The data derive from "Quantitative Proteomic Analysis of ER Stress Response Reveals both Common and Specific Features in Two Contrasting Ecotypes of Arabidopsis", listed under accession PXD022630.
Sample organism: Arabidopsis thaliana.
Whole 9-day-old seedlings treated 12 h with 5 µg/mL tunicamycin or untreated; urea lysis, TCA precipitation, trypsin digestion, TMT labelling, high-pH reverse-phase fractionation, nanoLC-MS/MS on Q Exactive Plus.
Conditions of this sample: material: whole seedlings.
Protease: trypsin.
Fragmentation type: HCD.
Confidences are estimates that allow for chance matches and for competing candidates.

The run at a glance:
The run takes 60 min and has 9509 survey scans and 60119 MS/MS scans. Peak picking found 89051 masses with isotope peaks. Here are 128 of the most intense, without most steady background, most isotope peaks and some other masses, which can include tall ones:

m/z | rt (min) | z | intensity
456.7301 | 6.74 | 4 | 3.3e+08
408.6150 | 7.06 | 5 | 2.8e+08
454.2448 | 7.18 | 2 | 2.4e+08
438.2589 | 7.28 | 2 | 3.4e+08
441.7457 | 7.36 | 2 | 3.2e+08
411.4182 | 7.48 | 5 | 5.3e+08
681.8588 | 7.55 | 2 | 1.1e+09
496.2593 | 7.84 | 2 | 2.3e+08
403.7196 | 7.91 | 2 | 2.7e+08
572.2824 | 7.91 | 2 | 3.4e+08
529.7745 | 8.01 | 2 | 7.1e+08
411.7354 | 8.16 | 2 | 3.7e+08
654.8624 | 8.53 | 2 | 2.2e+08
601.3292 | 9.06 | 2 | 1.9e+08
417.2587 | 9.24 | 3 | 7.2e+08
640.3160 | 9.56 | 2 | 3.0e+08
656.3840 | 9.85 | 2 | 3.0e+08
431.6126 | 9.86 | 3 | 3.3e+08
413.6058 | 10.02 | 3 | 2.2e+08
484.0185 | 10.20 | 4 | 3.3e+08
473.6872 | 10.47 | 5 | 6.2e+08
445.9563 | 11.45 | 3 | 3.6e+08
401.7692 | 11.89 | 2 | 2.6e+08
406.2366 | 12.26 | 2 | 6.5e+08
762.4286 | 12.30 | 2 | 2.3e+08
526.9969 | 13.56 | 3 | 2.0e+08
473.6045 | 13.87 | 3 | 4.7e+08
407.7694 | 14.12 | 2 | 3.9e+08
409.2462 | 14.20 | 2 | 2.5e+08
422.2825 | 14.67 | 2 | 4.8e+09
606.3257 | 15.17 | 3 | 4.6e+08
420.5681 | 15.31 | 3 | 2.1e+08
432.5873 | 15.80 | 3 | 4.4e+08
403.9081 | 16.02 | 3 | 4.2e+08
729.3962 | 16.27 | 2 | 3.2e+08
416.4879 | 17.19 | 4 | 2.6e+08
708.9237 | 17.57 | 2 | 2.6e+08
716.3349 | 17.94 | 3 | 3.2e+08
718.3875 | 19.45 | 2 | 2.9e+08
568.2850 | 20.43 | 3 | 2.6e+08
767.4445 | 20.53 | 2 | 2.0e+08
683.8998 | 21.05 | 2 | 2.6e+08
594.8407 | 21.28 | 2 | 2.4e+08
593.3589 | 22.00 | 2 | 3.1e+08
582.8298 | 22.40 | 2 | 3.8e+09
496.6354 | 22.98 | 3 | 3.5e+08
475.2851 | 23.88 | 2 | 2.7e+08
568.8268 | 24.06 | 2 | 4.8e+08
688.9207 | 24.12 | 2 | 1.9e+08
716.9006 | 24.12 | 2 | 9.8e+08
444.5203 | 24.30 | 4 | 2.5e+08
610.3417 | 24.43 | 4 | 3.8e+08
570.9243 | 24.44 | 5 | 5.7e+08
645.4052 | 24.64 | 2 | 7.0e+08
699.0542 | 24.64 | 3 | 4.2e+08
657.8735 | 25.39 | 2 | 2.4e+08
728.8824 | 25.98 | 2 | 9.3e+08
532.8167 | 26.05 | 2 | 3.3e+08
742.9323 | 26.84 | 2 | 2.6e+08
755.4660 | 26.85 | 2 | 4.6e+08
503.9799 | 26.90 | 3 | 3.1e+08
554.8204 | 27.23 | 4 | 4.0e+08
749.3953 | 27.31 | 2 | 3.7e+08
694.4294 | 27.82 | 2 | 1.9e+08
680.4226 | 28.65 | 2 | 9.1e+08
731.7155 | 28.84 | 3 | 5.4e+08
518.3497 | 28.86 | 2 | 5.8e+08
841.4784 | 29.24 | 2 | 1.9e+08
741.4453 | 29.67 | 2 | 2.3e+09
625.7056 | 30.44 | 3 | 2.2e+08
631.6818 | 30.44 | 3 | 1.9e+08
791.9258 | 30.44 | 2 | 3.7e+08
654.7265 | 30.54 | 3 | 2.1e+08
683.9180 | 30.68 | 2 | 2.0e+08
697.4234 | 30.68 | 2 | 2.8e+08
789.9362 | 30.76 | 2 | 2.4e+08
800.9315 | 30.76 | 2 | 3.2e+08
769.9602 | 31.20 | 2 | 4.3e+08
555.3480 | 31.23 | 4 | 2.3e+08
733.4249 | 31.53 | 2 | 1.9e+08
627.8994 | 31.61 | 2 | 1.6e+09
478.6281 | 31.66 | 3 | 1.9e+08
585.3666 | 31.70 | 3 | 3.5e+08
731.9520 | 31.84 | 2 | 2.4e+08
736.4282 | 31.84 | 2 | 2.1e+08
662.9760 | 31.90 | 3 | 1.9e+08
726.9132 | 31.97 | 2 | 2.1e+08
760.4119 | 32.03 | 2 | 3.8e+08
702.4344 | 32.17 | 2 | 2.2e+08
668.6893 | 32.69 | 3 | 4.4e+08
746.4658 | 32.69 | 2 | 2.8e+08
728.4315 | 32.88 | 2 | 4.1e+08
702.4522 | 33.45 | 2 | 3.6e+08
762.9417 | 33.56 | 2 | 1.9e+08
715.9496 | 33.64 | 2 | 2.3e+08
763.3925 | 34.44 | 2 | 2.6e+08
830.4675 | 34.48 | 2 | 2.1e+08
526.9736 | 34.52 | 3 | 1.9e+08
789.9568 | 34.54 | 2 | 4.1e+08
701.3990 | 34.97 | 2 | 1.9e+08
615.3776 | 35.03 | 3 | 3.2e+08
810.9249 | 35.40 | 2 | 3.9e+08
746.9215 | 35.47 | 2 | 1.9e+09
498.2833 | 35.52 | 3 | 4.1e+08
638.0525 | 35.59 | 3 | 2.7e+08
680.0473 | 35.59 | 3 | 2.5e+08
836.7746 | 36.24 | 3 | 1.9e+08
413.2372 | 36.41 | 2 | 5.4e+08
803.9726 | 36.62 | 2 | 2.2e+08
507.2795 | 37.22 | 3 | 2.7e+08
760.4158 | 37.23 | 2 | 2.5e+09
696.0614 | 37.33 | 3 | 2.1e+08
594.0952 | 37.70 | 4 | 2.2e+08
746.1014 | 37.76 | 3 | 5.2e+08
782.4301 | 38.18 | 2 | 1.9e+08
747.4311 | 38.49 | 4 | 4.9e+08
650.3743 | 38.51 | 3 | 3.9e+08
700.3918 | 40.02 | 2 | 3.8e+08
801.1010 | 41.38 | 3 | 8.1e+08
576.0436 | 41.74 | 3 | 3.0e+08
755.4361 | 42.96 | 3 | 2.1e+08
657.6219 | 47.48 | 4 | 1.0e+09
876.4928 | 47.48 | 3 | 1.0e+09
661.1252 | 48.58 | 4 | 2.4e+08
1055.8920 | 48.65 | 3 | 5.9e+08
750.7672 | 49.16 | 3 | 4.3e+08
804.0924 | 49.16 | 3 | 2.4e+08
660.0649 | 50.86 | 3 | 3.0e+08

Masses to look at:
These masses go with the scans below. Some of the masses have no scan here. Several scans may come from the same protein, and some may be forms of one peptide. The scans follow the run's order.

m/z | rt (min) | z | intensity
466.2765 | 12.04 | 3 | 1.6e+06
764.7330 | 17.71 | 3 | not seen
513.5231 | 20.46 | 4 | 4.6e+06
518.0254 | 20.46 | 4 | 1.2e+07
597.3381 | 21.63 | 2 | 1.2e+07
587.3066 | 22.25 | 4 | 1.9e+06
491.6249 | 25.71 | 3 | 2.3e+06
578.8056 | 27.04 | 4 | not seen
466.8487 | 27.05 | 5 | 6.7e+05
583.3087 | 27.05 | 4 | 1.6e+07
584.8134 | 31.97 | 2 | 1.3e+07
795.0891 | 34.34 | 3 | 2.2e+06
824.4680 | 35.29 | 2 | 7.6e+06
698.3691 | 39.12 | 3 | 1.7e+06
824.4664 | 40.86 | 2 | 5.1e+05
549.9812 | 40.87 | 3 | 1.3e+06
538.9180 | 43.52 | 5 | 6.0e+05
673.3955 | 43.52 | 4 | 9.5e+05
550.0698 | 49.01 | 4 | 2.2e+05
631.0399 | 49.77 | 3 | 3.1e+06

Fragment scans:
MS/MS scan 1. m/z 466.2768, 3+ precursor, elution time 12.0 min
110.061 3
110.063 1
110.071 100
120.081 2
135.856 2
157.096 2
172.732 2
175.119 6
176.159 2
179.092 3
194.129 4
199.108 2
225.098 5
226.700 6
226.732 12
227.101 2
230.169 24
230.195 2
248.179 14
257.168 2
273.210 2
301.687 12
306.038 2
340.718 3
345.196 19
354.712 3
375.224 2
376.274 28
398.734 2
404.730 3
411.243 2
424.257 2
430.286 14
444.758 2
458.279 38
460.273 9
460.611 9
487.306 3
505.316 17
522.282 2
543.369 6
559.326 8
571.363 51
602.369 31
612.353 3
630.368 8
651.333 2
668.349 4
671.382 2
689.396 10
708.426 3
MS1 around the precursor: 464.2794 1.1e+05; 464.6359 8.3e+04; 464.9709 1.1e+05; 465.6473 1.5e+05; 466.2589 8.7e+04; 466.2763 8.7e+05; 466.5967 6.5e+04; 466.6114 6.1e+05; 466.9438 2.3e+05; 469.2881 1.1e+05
Ions assigned: 376.274: y1 +K[+229.1629], 505.316: y2 +E, 602.369: y3 +P, 301.687: y3²⁺, 689.396: y4 +S, 345.196: b1 +[+229.1629]-D, 458.279: b2 +I, 571.363: b3 +I, 708.426: b4 +H, 354.712: b4²⁺, 487.306: y2-H2O, 671.382: y4-H2O, 404.730: y5-H2O²⁺, 430.286: a2, 543.369: a3, 460.273: parent-H2O³⁺, 199.108: internal PE-CO, 225.098: internal HS, 227.101: internal PE, 110.071: H immonium, 230.169: whole tag, 460.611: parent-H2O³⁺ 13C
Sequence: [+229.1629]-DIIHSPEK[+229.1629] (prob. 99%)
From: Probable carboxylesterase 7 (CXE7, Q9ZQ91)

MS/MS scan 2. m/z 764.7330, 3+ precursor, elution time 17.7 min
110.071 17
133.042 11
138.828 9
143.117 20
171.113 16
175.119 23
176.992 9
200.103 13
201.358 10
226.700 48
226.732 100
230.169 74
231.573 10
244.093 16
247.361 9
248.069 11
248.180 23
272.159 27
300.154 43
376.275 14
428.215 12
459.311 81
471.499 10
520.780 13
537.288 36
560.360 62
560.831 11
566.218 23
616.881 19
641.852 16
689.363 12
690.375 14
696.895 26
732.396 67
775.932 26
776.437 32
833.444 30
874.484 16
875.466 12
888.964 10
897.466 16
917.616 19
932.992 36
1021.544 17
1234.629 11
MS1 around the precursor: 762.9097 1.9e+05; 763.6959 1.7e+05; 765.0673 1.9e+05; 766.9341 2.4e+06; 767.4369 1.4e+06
Ions assigned: 376.275: y1 +K[+229.1629], 560.360: y3 +PS, 917.616: y4 +K[+229.1629], 459.311: y4²⁺, 616.881: y7²⁺ +SLD, 696.895: y8²⁺ +C[+57.0215], 775.932: y10²⁺ +SA, 833.444: y11²⁺ +D, 897.466: y12²⁺ +Q, 932.992: y13²⁺ +A, 300.154: b3 +[+42.0106]-SGL, 428.215: b4 +Q, 888.964: y12-NH3²⁺, 272.159: a3, 143.117: internal GL-CO, 171.113: internal GL, 200.103: internal QA, 244.093: internal QD, 248.069: internal C[+57.0215]S, 133.042: C(cam) immonium, 230.169: whole tag, 776.437: y10²⁺ 13C
Sequence: [+42.0106]-SGLQAQDSAC[+57.0215]SLDK[+229.1629]PSK[+229.1629] (prob. 99%)
From: Cytochrome c oxidase copper chaperone 2 (COX17-2, Q94FT1)

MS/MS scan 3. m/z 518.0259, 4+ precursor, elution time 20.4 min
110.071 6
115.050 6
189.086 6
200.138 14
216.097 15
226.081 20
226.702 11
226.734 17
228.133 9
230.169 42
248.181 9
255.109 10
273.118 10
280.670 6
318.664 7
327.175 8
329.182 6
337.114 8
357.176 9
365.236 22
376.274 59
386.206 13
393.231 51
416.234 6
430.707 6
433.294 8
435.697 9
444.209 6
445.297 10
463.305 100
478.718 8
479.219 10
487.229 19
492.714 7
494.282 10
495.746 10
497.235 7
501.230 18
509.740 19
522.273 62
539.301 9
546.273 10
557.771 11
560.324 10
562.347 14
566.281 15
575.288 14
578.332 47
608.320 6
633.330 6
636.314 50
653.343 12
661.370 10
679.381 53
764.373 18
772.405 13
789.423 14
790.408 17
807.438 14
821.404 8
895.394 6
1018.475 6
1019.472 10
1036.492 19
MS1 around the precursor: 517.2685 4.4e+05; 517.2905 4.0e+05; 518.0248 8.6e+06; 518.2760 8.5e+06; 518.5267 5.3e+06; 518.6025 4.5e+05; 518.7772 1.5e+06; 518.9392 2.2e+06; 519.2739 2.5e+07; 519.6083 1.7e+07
Ions assigned: 376.274: y1 +K[+229.1629], 463.305: y2 +S, 578.332: y3 +D, 679.381: y4 +T, 807.438: y5 +Q, 393.231: b1 +[+229.1629]-Y, 522.273: b2 +E, 636.314: b3 +N, 764.373: b4 +Q, 1036.492: b7 +GTN, 445.297: y2-H2O, 560.324: y3-H2O, 661.370: y4-H2O, 789.423: y5-H2O, 790.408: y5-NH3, 1018.475: b7-H2O, 365.236: a1, 494.282: a2, 608.320: a3, 200.138: internal NL-CO, 216.097: internal TN, 228.133: internal NL, 255.109: internal GTN-H2O, 273.118: internal GTN, 329.182: internal TNL, 386.206: internal GTNL, 230.169: whole tag
Sequence: [+229.1629]-YENQGTNLLQTDSK[+229.1629] (prob. 99%)
From: Glutathione S-transferase F2 (GSTF2, P46422)

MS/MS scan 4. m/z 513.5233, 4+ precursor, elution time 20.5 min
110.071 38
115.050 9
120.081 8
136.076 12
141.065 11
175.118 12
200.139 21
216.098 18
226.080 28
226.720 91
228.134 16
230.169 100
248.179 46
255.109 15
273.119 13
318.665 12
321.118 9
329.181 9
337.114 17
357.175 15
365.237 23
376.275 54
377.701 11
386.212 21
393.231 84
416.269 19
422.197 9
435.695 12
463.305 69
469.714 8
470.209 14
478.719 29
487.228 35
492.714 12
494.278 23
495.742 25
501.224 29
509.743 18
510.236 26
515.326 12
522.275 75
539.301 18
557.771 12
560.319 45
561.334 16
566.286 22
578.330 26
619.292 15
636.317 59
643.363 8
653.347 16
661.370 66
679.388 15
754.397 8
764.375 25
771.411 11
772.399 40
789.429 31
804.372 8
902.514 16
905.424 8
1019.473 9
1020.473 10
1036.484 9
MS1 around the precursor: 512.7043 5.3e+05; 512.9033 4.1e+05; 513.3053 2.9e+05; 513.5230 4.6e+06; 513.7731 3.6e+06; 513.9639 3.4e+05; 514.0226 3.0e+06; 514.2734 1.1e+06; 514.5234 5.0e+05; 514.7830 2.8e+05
Ions assigned: none made
Sequence: unidentified

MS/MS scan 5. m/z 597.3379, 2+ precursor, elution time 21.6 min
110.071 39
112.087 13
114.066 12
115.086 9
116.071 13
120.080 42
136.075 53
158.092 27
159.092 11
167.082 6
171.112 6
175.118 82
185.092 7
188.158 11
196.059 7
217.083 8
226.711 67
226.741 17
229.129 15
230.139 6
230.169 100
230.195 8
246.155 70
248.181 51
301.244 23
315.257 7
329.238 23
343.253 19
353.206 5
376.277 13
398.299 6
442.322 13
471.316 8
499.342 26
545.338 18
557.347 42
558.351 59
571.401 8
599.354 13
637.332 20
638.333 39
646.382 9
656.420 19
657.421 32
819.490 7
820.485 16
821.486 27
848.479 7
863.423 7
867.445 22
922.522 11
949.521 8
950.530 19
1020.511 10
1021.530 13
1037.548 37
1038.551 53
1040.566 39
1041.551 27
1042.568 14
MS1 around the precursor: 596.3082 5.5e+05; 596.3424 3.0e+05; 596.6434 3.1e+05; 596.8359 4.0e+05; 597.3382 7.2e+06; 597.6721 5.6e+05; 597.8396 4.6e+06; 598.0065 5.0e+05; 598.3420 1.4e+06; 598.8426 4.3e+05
Ions assigned: 175.118: y1 +R, 246.155: y2 +A, 637.332: y5 +VYE, 329.238: b1 +[+229.1629]-V, 442.322: b2 +L, 557.347: b3 +D, 656.420: b4 +V, 819.490: b5 +Y, 158.092: y1-NH3, 229.129: y2-NH3, 301.244: a1, 112.087: R-NH3 immonium, 136.075: Y immonium, 230.169: whole tag
Sequence: [+229.1629]-VLDVYEAR (prob. 99%)
From: Glutathione S-transferase F2 (GSTF2, P46422) (or a close relative)

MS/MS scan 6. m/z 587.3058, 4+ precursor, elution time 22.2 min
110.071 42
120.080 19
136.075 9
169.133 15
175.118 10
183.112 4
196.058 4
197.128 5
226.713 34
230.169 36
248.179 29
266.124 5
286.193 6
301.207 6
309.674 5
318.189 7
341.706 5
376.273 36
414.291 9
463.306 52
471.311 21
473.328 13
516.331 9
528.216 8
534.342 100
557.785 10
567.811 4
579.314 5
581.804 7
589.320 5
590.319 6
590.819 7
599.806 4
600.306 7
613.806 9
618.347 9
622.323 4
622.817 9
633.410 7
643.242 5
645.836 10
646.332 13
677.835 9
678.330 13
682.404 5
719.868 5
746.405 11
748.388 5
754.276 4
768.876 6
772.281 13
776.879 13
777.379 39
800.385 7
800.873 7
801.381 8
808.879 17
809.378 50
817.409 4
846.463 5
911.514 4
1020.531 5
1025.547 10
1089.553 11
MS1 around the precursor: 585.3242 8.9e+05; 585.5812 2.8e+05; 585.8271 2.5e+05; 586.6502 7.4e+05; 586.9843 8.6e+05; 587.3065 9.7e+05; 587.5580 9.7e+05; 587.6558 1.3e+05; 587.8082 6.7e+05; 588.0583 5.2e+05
Ions assigned: 376.273: y1 +K[+229.1629], 463.306: y2 +S, 534.342: y3 +A, 633.410: y4 +V, 301.207: b1 +[+229.1629]-A, 414.291: b2 +I, 471.311: b3 +G, 618.347: b4 +M[+15.9949], 746.405: b5 +Q, 1089.553: b8 +VED, 613.806: b9²⁺ +H, 677.835: b10²⁺ +Q, 808.879: b12²⁺ +FD, 516.331: y3-H2O, 678.330: y10-NH3²⁺, 682.404: b5-CH4SO, 1025.547: b8-CH4SO, 169.133: internal PV-CO, 197.128: internal PV, 266.124: internal HQ, 528.216: internal DHQF, 110.071: H immonium, 120.080: F immonium, 230.169: whole tag
Sequence: [+229.1629]-AIGM[+15.9949]QVEDHQFDPVASK[+229.1629] (prob. 99%)
From: Glutathione S-transferase F2 (GSTF2, P46422)

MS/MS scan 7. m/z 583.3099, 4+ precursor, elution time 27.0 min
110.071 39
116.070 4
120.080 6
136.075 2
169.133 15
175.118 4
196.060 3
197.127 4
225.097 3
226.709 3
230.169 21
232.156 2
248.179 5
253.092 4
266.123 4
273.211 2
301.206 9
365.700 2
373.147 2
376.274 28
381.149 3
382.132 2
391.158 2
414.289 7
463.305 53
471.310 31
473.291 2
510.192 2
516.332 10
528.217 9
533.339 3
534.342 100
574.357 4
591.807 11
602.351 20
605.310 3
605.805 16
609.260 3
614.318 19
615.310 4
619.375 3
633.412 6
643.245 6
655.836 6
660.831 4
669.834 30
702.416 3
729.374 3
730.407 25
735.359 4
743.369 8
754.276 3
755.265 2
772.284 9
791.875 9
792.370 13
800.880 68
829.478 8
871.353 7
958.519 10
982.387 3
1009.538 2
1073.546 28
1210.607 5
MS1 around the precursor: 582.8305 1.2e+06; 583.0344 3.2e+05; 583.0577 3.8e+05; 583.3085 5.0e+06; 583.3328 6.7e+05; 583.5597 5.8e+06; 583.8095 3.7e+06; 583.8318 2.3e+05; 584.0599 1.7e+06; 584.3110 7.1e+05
Compared with scan 6, the neutral mass is about 15.98 Da lighter. The peaks in common include scan 6's b1, b2, b3, y1, y2, y3 and y4. Moved by the same mass, divided by the ion's charge: that scan's b4 to 602.351, b5 to 730.407, b8 to 1073.546, b9²⁺ to 605.805, b10²⁺ to 669.834.
Ions assigned: 376.274: y1 +K[+229.1629], 463.305: y2 +S, 232.156: y2²⁺, 534.342: y3 +A, 633.412: y4 +V, 301.206: b1 +[+229.1629]-A, 414.289: b2 +I, 471.310: b3 +G, 602.351: b4 +M, 730.407: b5 +Q, 829.478: b6 +V, 958.519: b7 +E, 1073.546: b8 +D, 1210.607: b9 +H, 605.805: b9²⁺, 669.834: b10²⁺ +Q, 743.369: b11²⁺ +F, 800.880: b12²⁺ +D, 516.332: y3-H2O, 660.831: b10-H2O²⁺, 791.875: b12-H2O²⁺, 792.370: b12-NH3²⁺, 273.211: a1, 574.357: a4, 702.416: a5, 169.133: internal PV-CO, 197.127: internal PV, 225.097: internal DH-CO, 253.092: internal DH, 266.123: internal HQ, 381.149: internal DHQ, 382.132: internal EDH, 391.158: internal QFD, 510.192: internal EDHQ, 528.217: internal DHQF, 110.071: H immonium, 120.080: F immonium, 230.169: whole tag
Sequence: [+229.1629]-AIGMQVEDHQFDPVASK[+229.1629] (prob. 99%)
From: Glutathione S-transferase F2 (GSTF2, P46422)

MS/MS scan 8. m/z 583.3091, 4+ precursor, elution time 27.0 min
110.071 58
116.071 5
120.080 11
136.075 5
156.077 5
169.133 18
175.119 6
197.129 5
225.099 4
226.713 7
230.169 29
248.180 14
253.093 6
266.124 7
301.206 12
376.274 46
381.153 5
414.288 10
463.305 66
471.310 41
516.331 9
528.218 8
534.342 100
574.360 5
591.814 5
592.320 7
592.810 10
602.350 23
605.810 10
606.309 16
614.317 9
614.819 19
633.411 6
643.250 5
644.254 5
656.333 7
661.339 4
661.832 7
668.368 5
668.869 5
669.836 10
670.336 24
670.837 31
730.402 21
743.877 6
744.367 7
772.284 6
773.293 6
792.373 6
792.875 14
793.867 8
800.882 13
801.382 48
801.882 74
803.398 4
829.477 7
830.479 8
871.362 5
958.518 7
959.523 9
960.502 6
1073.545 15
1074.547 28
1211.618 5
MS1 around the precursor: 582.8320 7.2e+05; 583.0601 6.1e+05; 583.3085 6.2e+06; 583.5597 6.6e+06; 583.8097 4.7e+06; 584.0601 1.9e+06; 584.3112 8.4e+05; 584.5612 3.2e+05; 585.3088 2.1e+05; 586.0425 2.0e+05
The same precursor as scan 7 and at about the same time. Shared peaks include that scan's b8, b9²⁺, b10²⁺, b12²⁺, y1, y2, y3 and y4.
Ions assigned: 376.274: y1 +K[+229.1629], 463.305: y2 +S, 534.342: y3 +A, 633.411: y4 +V, 301.206: b1 +[+229.1629]-A, 414.288: b2 +I, 471.310: b3 +G, 602.350: b4 +M, 730.402: b5 +Q, 829.477: b6 +V, 958.518: b7 +E, 1073.545: b8 +D, 605.810: b9²⁺ +H, 669.836: b10²⁺ +Q, 800.882: b12²⁺ +FD, 516.331: y3-H2O, 792.373: b12-NH3²⁺, 574.360: a4, 169.133: internal PV-CO, 197.129: internal PV, 225.099: internal DH-CO, 253.093: internal DH, 266.124: internal HQ, 381.153: internal DHQ, 528.218: internal DHQF, 110.071: H immonium, 120.080: F immonium, 230.169: whole tag, 830.479: b6 13C
Sequence: [+229.1629]-AIGMQVEDHQFDPVASK[+229.1629] (prob. 99%)
From: Glutathione S-transferase F2 (GSTF2, P46422)

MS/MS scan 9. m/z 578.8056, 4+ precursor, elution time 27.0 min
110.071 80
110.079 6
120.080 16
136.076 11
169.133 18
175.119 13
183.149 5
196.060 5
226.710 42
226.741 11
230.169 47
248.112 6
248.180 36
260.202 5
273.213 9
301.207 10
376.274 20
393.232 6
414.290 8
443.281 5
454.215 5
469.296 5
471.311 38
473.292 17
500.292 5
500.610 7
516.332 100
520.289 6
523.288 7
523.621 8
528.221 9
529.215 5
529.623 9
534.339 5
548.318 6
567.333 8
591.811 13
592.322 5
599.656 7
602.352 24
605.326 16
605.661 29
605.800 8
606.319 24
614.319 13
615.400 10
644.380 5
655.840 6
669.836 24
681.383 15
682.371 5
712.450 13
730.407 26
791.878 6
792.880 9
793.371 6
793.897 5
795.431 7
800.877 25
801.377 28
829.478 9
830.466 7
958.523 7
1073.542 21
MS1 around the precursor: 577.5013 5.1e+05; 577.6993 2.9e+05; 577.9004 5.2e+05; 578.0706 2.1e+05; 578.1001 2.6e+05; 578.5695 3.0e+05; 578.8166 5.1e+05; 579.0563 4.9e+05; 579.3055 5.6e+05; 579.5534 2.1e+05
Against scan 8, this peptide measures about 18.01 Da lighter. The peaks in common include scan 8's b5, b6, b7, b8, b9²⁺, b10²⁺, b12²⁺ and y1. Moved by the same mass: scan 8's y3 to 516.332, y4 to 615.400.
Ions assigned: 376.274: y1 +K[+229.1629], 516.332: y3 +AS[-18.0106], 615.400: y4 +V, 712.450: y5 +P, 301.207: b1 +[+229.1629]-A, 414.290: b2 +I, 471.311: b3 +G, 602.352: b4 +M, 730.407: b5 +Q, 829.478: b6 +V, 958.523: b7 +E, 1073.542: b8 +D, 605.800: b9²⁺ +H, 669.836: b10²⁺ +Q, 800.877: b12²⁺ +FD, 273.213: a1, 528.221: internal DHQF, 110.071: H immonium, 120.080: F immonium, 230.169: whole tag, 529.215: internal DHQF 13C, 801.377: b12²⁺ 13C
Sequence: [+229.1629]-AIGMQVEDHQFDPVAS[-18.0106]K[+229.1629] (prob. 85%)
From: Glutathione S-transferase F2 (GSTF2, P46422)

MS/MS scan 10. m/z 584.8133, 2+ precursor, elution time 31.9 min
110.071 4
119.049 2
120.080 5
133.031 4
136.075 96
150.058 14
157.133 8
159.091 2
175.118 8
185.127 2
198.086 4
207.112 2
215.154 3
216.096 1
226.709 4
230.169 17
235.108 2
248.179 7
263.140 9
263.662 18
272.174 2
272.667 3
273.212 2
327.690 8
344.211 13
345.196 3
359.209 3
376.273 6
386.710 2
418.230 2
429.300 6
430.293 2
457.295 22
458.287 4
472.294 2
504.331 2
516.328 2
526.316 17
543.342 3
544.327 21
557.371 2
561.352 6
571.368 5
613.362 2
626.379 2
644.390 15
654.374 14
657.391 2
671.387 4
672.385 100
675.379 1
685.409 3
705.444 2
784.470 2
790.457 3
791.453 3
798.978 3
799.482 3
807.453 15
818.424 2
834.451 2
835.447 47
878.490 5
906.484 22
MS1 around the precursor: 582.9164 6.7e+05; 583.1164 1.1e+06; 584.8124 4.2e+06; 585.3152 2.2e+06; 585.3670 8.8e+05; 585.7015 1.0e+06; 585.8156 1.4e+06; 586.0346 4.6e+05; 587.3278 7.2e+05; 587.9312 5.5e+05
Ions assigned: 150.058: y1 +M, 263.140: y2 +I, 344.211: b1 +[+229.1629]-N, 457.295: b2 +I, 544.327: b3 +S, 672.385: b4 +Q, 835.447: b5 +Y, 906.484: b6 +A, 526.316: b3-H2O, 654.374: b4-H2O, 818.424: b5-NH3, 429.300: a2, 516.328: a3, 644.390: a4, 807.453: a5, 878.490: a6, 157.133: internal AI-CO, 185.127: internal AI, 198.086: internal SQ-H2O, 207.112: internal YA-CO, 216.096: internal SQ, 235.108: internal YA, 136.075: Y immonium, 230.169: whole tag
Sequence: [+229.1629]-NISQYAIM (prob. 99%)
From: Glutathione S-transferase F2 (GSTF2, P46422)

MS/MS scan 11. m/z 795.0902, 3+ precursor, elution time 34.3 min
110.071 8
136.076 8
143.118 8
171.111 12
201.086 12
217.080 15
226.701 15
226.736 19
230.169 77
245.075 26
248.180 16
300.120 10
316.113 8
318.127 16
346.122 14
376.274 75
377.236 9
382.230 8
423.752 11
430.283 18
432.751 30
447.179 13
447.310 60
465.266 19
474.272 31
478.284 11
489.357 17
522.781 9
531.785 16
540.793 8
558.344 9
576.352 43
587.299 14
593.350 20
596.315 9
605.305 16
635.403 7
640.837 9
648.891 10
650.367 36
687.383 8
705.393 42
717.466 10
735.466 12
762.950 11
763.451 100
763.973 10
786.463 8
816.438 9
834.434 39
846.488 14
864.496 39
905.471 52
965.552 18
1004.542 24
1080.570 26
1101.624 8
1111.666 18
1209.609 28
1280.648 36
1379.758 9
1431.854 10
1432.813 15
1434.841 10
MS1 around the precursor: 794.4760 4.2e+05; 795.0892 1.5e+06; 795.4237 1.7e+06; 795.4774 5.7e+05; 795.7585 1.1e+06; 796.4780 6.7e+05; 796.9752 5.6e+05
Ions assigned: 376.274: y1 +K[+229.1629], 447.310: y2 +A, 576.352: y3 +E, 705.393: y4 +E, 834.434: y5 +E, 905.471: y6 +A, 1004.542: y7 +V, 430.283: b2 +[+229.1629]-SI, 593.350: b3 +Y, 650.367: b4 +G, 763.451: b5 +L, 864.496: b6 +T, 965.552: b7 +T, 1080.570: b8 +D, 1209.609: b9 +E, 1280.648: b10 +A, 558.344: y3-H2O, 687.383: y4-H2O, 846.488: b6-H2O, 735.466: a5, 143.118: internal GL-CO, 171.111: internal GL, 201.086: internal EA, 217.080: internal TD, 245.075: internal DE, 300.120: internal TTD-H2O, 316.113: internal DEA, 318.127: internal TTD, 346.122: internal TDE, 136.076: Y immonium, 230.169: whole tag
Sequence: [+229.1629]-SIYGLTTDEAVVAEEEAK[+229.1629] (prob. 99%)
From: Glutathione S-transferase F2 (GSTF2, P46422)

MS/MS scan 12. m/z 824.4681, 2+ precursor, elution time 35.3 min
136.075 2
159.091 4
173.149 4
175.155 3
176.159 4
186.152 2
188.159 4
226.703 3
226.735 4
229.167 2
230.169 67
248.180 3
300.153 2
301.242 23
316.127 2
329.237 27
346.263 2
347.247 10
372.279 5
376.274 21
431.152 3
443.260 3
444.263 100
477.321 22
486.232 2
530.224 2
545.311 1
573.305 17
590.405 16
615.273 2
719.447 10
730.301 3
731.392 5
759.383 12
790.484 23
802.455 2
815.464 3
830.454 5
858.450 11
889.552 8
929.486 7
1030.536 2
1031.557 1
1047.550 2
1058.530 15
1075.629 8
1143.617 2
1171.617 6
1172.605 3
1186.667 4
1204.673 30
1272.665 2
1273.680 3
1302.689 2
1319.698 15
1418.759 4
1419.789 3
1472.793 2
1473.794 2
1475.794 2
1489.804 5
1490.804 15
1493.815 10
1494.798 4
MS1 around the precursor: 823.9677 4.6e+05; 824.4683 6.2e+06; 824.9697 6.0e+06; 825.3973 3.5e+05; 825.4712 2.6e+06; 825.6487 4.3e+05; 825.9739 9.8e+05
Ions assigned: 376.274: y1 +K[+229.1629], 477.321: y2 +T, 590.405: y3 +I, 719.447: y4 +E, 790.484: y5 +A, 889.552: y6 +V, 1075.629: y7 +W, 1204.673: y8 +E, 1319.698: y9 +N[+0.9840], 329.237: b1 +[+229.1629]-V, 444.263: b2 +N[+0.9840], 573.305: b3 +E, 759.383: b4 +W, 858.450: b5 +V, 929.486: b6 +A, 1058.530: b7 +E, 1171.617: b8 +I, 1272.665: b9 +T, 1186.667: y8-H2O, 301.242: a1, 545.311: a3, 731.392: a4, 830.454: a5, 1030.536: a7, 1143.617: a8, 815.464: parent-H2O²⁺, 300.153: internal VAE, 316.127: internal EW, 431.152: internal N[+0.9840]EW, 486.232: internal EWVA, 530.224: internal N[+0.9840]EWV, 159.091: W immonium, 230.169: whole tag, 1172.605: b8 13C, 1273.680: b9 13C
Sequence: [+229.1629]-VN[+0.9840]EWVAEITK[+229.1629] (prob. 99%)
From: Glutathione S-transferase F2 (GSTF2, P46422) (or a close relative)

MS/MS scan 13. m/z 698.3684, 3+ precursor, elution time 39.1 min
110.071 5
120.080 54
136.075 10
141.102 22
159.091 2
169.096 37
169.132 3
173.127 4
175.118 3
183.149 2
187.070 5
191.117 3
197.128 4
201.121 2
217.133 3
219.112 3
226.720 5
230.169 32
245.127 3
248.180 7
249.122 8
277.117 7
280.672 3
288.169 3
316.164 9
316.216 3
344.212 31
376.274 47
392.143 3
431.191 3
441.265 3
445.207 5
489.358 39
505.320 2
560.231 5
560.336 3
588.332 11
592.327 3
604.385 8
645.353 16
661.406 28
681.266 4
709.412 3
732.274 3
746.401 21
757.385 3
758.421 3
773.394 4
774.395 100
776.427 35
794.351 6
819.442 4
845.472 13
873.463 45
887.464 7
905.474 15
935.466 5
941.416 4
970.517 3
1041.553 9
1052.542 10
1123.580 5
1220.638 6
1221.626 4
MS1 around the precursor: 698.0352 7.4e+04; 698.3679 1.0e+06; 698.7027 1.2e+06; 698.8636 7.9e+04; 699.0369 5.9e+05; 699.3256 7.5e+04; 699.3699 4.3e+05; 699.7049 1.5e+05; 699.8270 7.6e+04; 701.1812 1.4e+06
Ions assigned: 376.274: y1 +K[+229.1629], 489.358: y2 +L, 604.385: y3 +D, 661.406: y4 +G, 776.427: y5 +D, 905.474: y6 +E, 1052.542: y7 +F, 1123.580: y8 +A, 1220.638: y9 +P, 344.212: b1 +[+229.1629]-N, 441.265: b2 +P, 588.332: b3 +F, 645.353: b4 +G, 774.395: b5 +Q[+0.9840], 873.463: b6 +V, 970.517: b7 +P, 1041.553: b8 +A, 758.421: y5-H2O, 887.464: y6-H2O, 316.216: a1, 560.336: a3, 746.401: a5, 845.472: a6, 141.102: internal PA-CO, 169.096: internal PA, 169.132: internal VP-CO, 187.070: internal GQ[+0.9840], 191.117: internal AF-CO, 197.128: internal VP, 217.133: internal PF-CO, 219.112: internal AF, 245.127: internal PF, 249.122: internal FE-CO, 277.117: internal FE, 316.164: internal PAF, 392.143: internal FED, 431.191: internal PFGQ[+0.9840], 445.207: internal PAFE, 560.231: internal PAFED, 120.080: F immonium, 230.169: whole tag, 1221.626: y9 13C
Sequence: [+229.1629]-NPFGQ[+0.9840]VPAFEDGDLK[+229.1629] (prob. 99%)
From: Glutathione S-transferase F2 (GSTF2, P46422) (or a close relative)

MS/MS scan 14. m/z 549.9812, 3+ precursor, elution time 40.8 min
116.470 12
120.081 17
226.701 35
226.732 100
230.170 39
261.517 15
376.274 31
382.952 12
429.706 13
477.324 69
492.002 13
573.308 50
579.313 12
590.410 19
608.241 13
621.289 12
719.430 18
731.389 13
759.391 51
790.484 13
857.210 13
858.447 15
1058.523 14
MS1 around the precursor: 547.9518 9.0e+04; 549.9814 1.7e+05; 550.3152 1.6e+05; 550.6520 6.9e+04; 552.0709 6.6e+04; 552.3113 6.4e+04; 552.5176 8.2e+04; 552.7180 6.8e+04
The same neutral mass as scan 12, in a different charge state, but 6 min later. Recurring here: scan 12's b4, b5, b7, y1, y2, y3, y4 and y5.
Ions assigned: 376.274: y1 +K[+229.1629], 477.324: y2 +T, 590.410: y3 +I, 719.430: y4 +E, 790.484: y5 +A, 573.308: b3 +[+229.1629]-VN[+0.9840]E, 759.391: b4 +W, 858.447: b5 +V, 1058.523: b7 +AE, 731.389: a4, 230.170: whole tag
Sequence: [+229.1629]-VN[+0.9840]EWVAEITK[+229.1629] (prob. 95%)
From: Glutathione S-transferase F2 (GSTF2, P46422) (or a close relative)

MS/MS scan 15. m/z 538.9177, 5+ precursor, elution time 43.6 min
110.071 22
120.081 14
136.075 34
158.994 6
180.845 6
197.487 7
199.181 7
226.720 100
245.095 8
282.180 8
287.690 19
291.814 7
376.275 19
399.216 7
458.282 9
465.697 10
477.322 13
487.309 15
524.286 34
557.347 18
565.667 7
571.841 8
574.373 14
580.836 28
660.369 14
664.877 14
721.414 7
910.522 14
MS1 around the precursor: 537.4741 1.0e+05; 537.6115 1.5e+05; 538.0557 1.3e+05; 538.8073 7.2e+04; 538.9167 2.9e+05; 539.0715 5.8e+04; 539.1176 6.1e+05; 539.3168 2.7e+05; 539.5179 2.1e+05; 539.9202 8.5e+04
Ions assigned: 376.275: y1 +K[+229.1629], 477.322: y2 +T, 574.373: y3 +P, 287.690: y3²⁺, 660.369: b4, 910.522: b6 +LH, 524.286: b7²⁺ +H, 580.836: b8²⁺ +I, 664.877: b10²⁺ +PA, 721.414: b11²⁺ +I, 557.347: y3-NH3, 571.841: b8-H2O²⁺, 282.180: internal IPA, 110.071: H immonium, 136.075: Y immonium
Sequence: [+229.1629]-TLTDLHHIPAIQYLLGTPTK[+229.1629] (prob. 90%)
From: Glutathione S-transferase F2 (GSTF2, P46422)

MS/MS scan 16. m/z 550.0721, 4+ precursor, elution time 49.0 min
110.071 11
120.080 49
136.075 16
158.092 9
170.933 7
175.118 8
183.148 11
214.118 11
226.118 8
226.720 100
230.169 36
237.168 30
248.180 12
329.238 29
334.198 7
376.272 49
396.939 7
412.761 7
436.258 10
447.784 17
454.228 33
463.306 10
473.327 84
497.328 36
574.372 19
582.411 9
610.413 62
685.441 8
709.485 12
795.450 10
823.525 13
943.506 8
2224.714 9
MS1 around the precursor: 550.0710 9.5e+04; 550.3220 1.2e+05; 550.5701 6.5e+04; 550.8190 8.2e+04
Ions assigned: 376.272: y1 +K[+229.1629], 473.327: y2 +P, 237.168: y2²⁺, 574.372: y3 +T, 329.238: b1 +[+229.1629]-V, 497.328: b3 +PA, 610.413: b4 +I, 709.485: b5 +V, 823.525: b6 +N, 582.411: a4, 214.118: internal VN, 230.169: whole tag
Sequence: [+229.1629]-VPAIVNALEMNELTPK[+229.1629] (prob. 99%)
From: Histone deacetylase 14, chloroplastic (HDA14, Q941D6)

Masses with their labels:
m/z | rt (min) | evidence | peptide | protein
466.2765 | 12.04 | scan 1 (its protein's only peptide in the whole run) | [+229.1629]-DIIHSPEK[+229.1629] | CXE7 (rests on one peptide)
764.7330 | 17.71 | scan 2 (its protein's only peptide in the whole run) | [+42.0106]-SGLQAQDSAC[+57.0215]SLDK[+229.1629]PSK[+229.1629] | COX17-2 (rests on one peptide)
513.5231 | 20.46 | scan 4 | unlabelled | -
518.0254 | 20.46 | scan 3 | [+229.1629]-YENQGTNLLQTDSK[+229.1629] | GSTF2
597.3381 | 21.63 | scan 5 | [+229.1629]-VLDVYEAR | GSTF2 (or a close relative)
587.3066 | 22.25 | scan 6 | [+229.1629]-AIGM[+15.9949]QVEDHQFDPVASK[+229.1629] | GSTF2
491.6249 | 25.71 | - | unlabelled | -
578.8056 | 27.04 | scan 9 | [+229.1629]-AIGMQVEDHQFDPVAS[-18.0106]K[+229.1629] | GSTF2
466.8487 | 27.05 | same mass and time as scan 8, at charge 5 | [+229.1629]-AIGMQVEDHQFDPVASK[+229.1629] | GSTF2
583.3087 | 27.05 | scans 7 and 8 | [+229.1629]-AIGMQVEDHQFDPVASK[+229.1629] | GSTF2
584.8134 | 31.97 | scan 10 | [+229.1629]-NISQYAIM | GSTF2
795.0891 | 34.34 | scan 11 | [+229.1629]-SIYGLTTDEAVVAEEEAK[+229.1629] | GSTF2
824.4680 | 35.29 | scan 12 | [+229.1629]-VN[+0.9840]EWVAEITK[+229.1629] | GSTF2 (or a close relative)
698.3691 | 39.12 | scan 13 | [+229.1629]-NPFGQ[+0.9840]VPAFEDGDLK[+229.1629] | GSTF2 (or a close relative)
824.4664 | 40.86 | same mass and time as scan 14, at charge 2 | [+229.1629]-VN[+0.9840]EWVAEITK[+229.1629] | GSTF2 (or a close relative)
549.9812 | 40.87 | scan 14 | [+229.1629]-VN[+0.9840]EWVAEITK[+229.1629] | GSTF2 (or a close relative)
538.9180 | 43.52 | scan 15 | [+229.1629]-TLTDLHHIPAIQYLLGTPTK[+229.1629] | GSTF2
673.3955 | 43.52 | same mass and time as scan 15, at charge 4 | [+229.1629]-TLTDLHHIPAIQYLLGTPTK[+229.1629] | GSTF2
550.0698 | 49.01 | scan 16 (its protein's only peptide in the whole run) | [+229.1629]-VPAIVNALEMNELTPK[+229.1629] | HDA14 (rests on one peptide)
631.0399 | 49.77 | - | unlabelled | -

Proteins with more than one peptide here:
- Scans 3, 5, 6, 7, 8, 9, 10, 11, 12, 13, 14 and 15: 8 peptides of Glutathione S-transferase F2 (GSTF2, P46422). These scans cover residues 50-64, 79-117, 126-143, 147-154, 167-186 and 195-204 of its 212 residues. 3 of the peptides could also come from a close relative.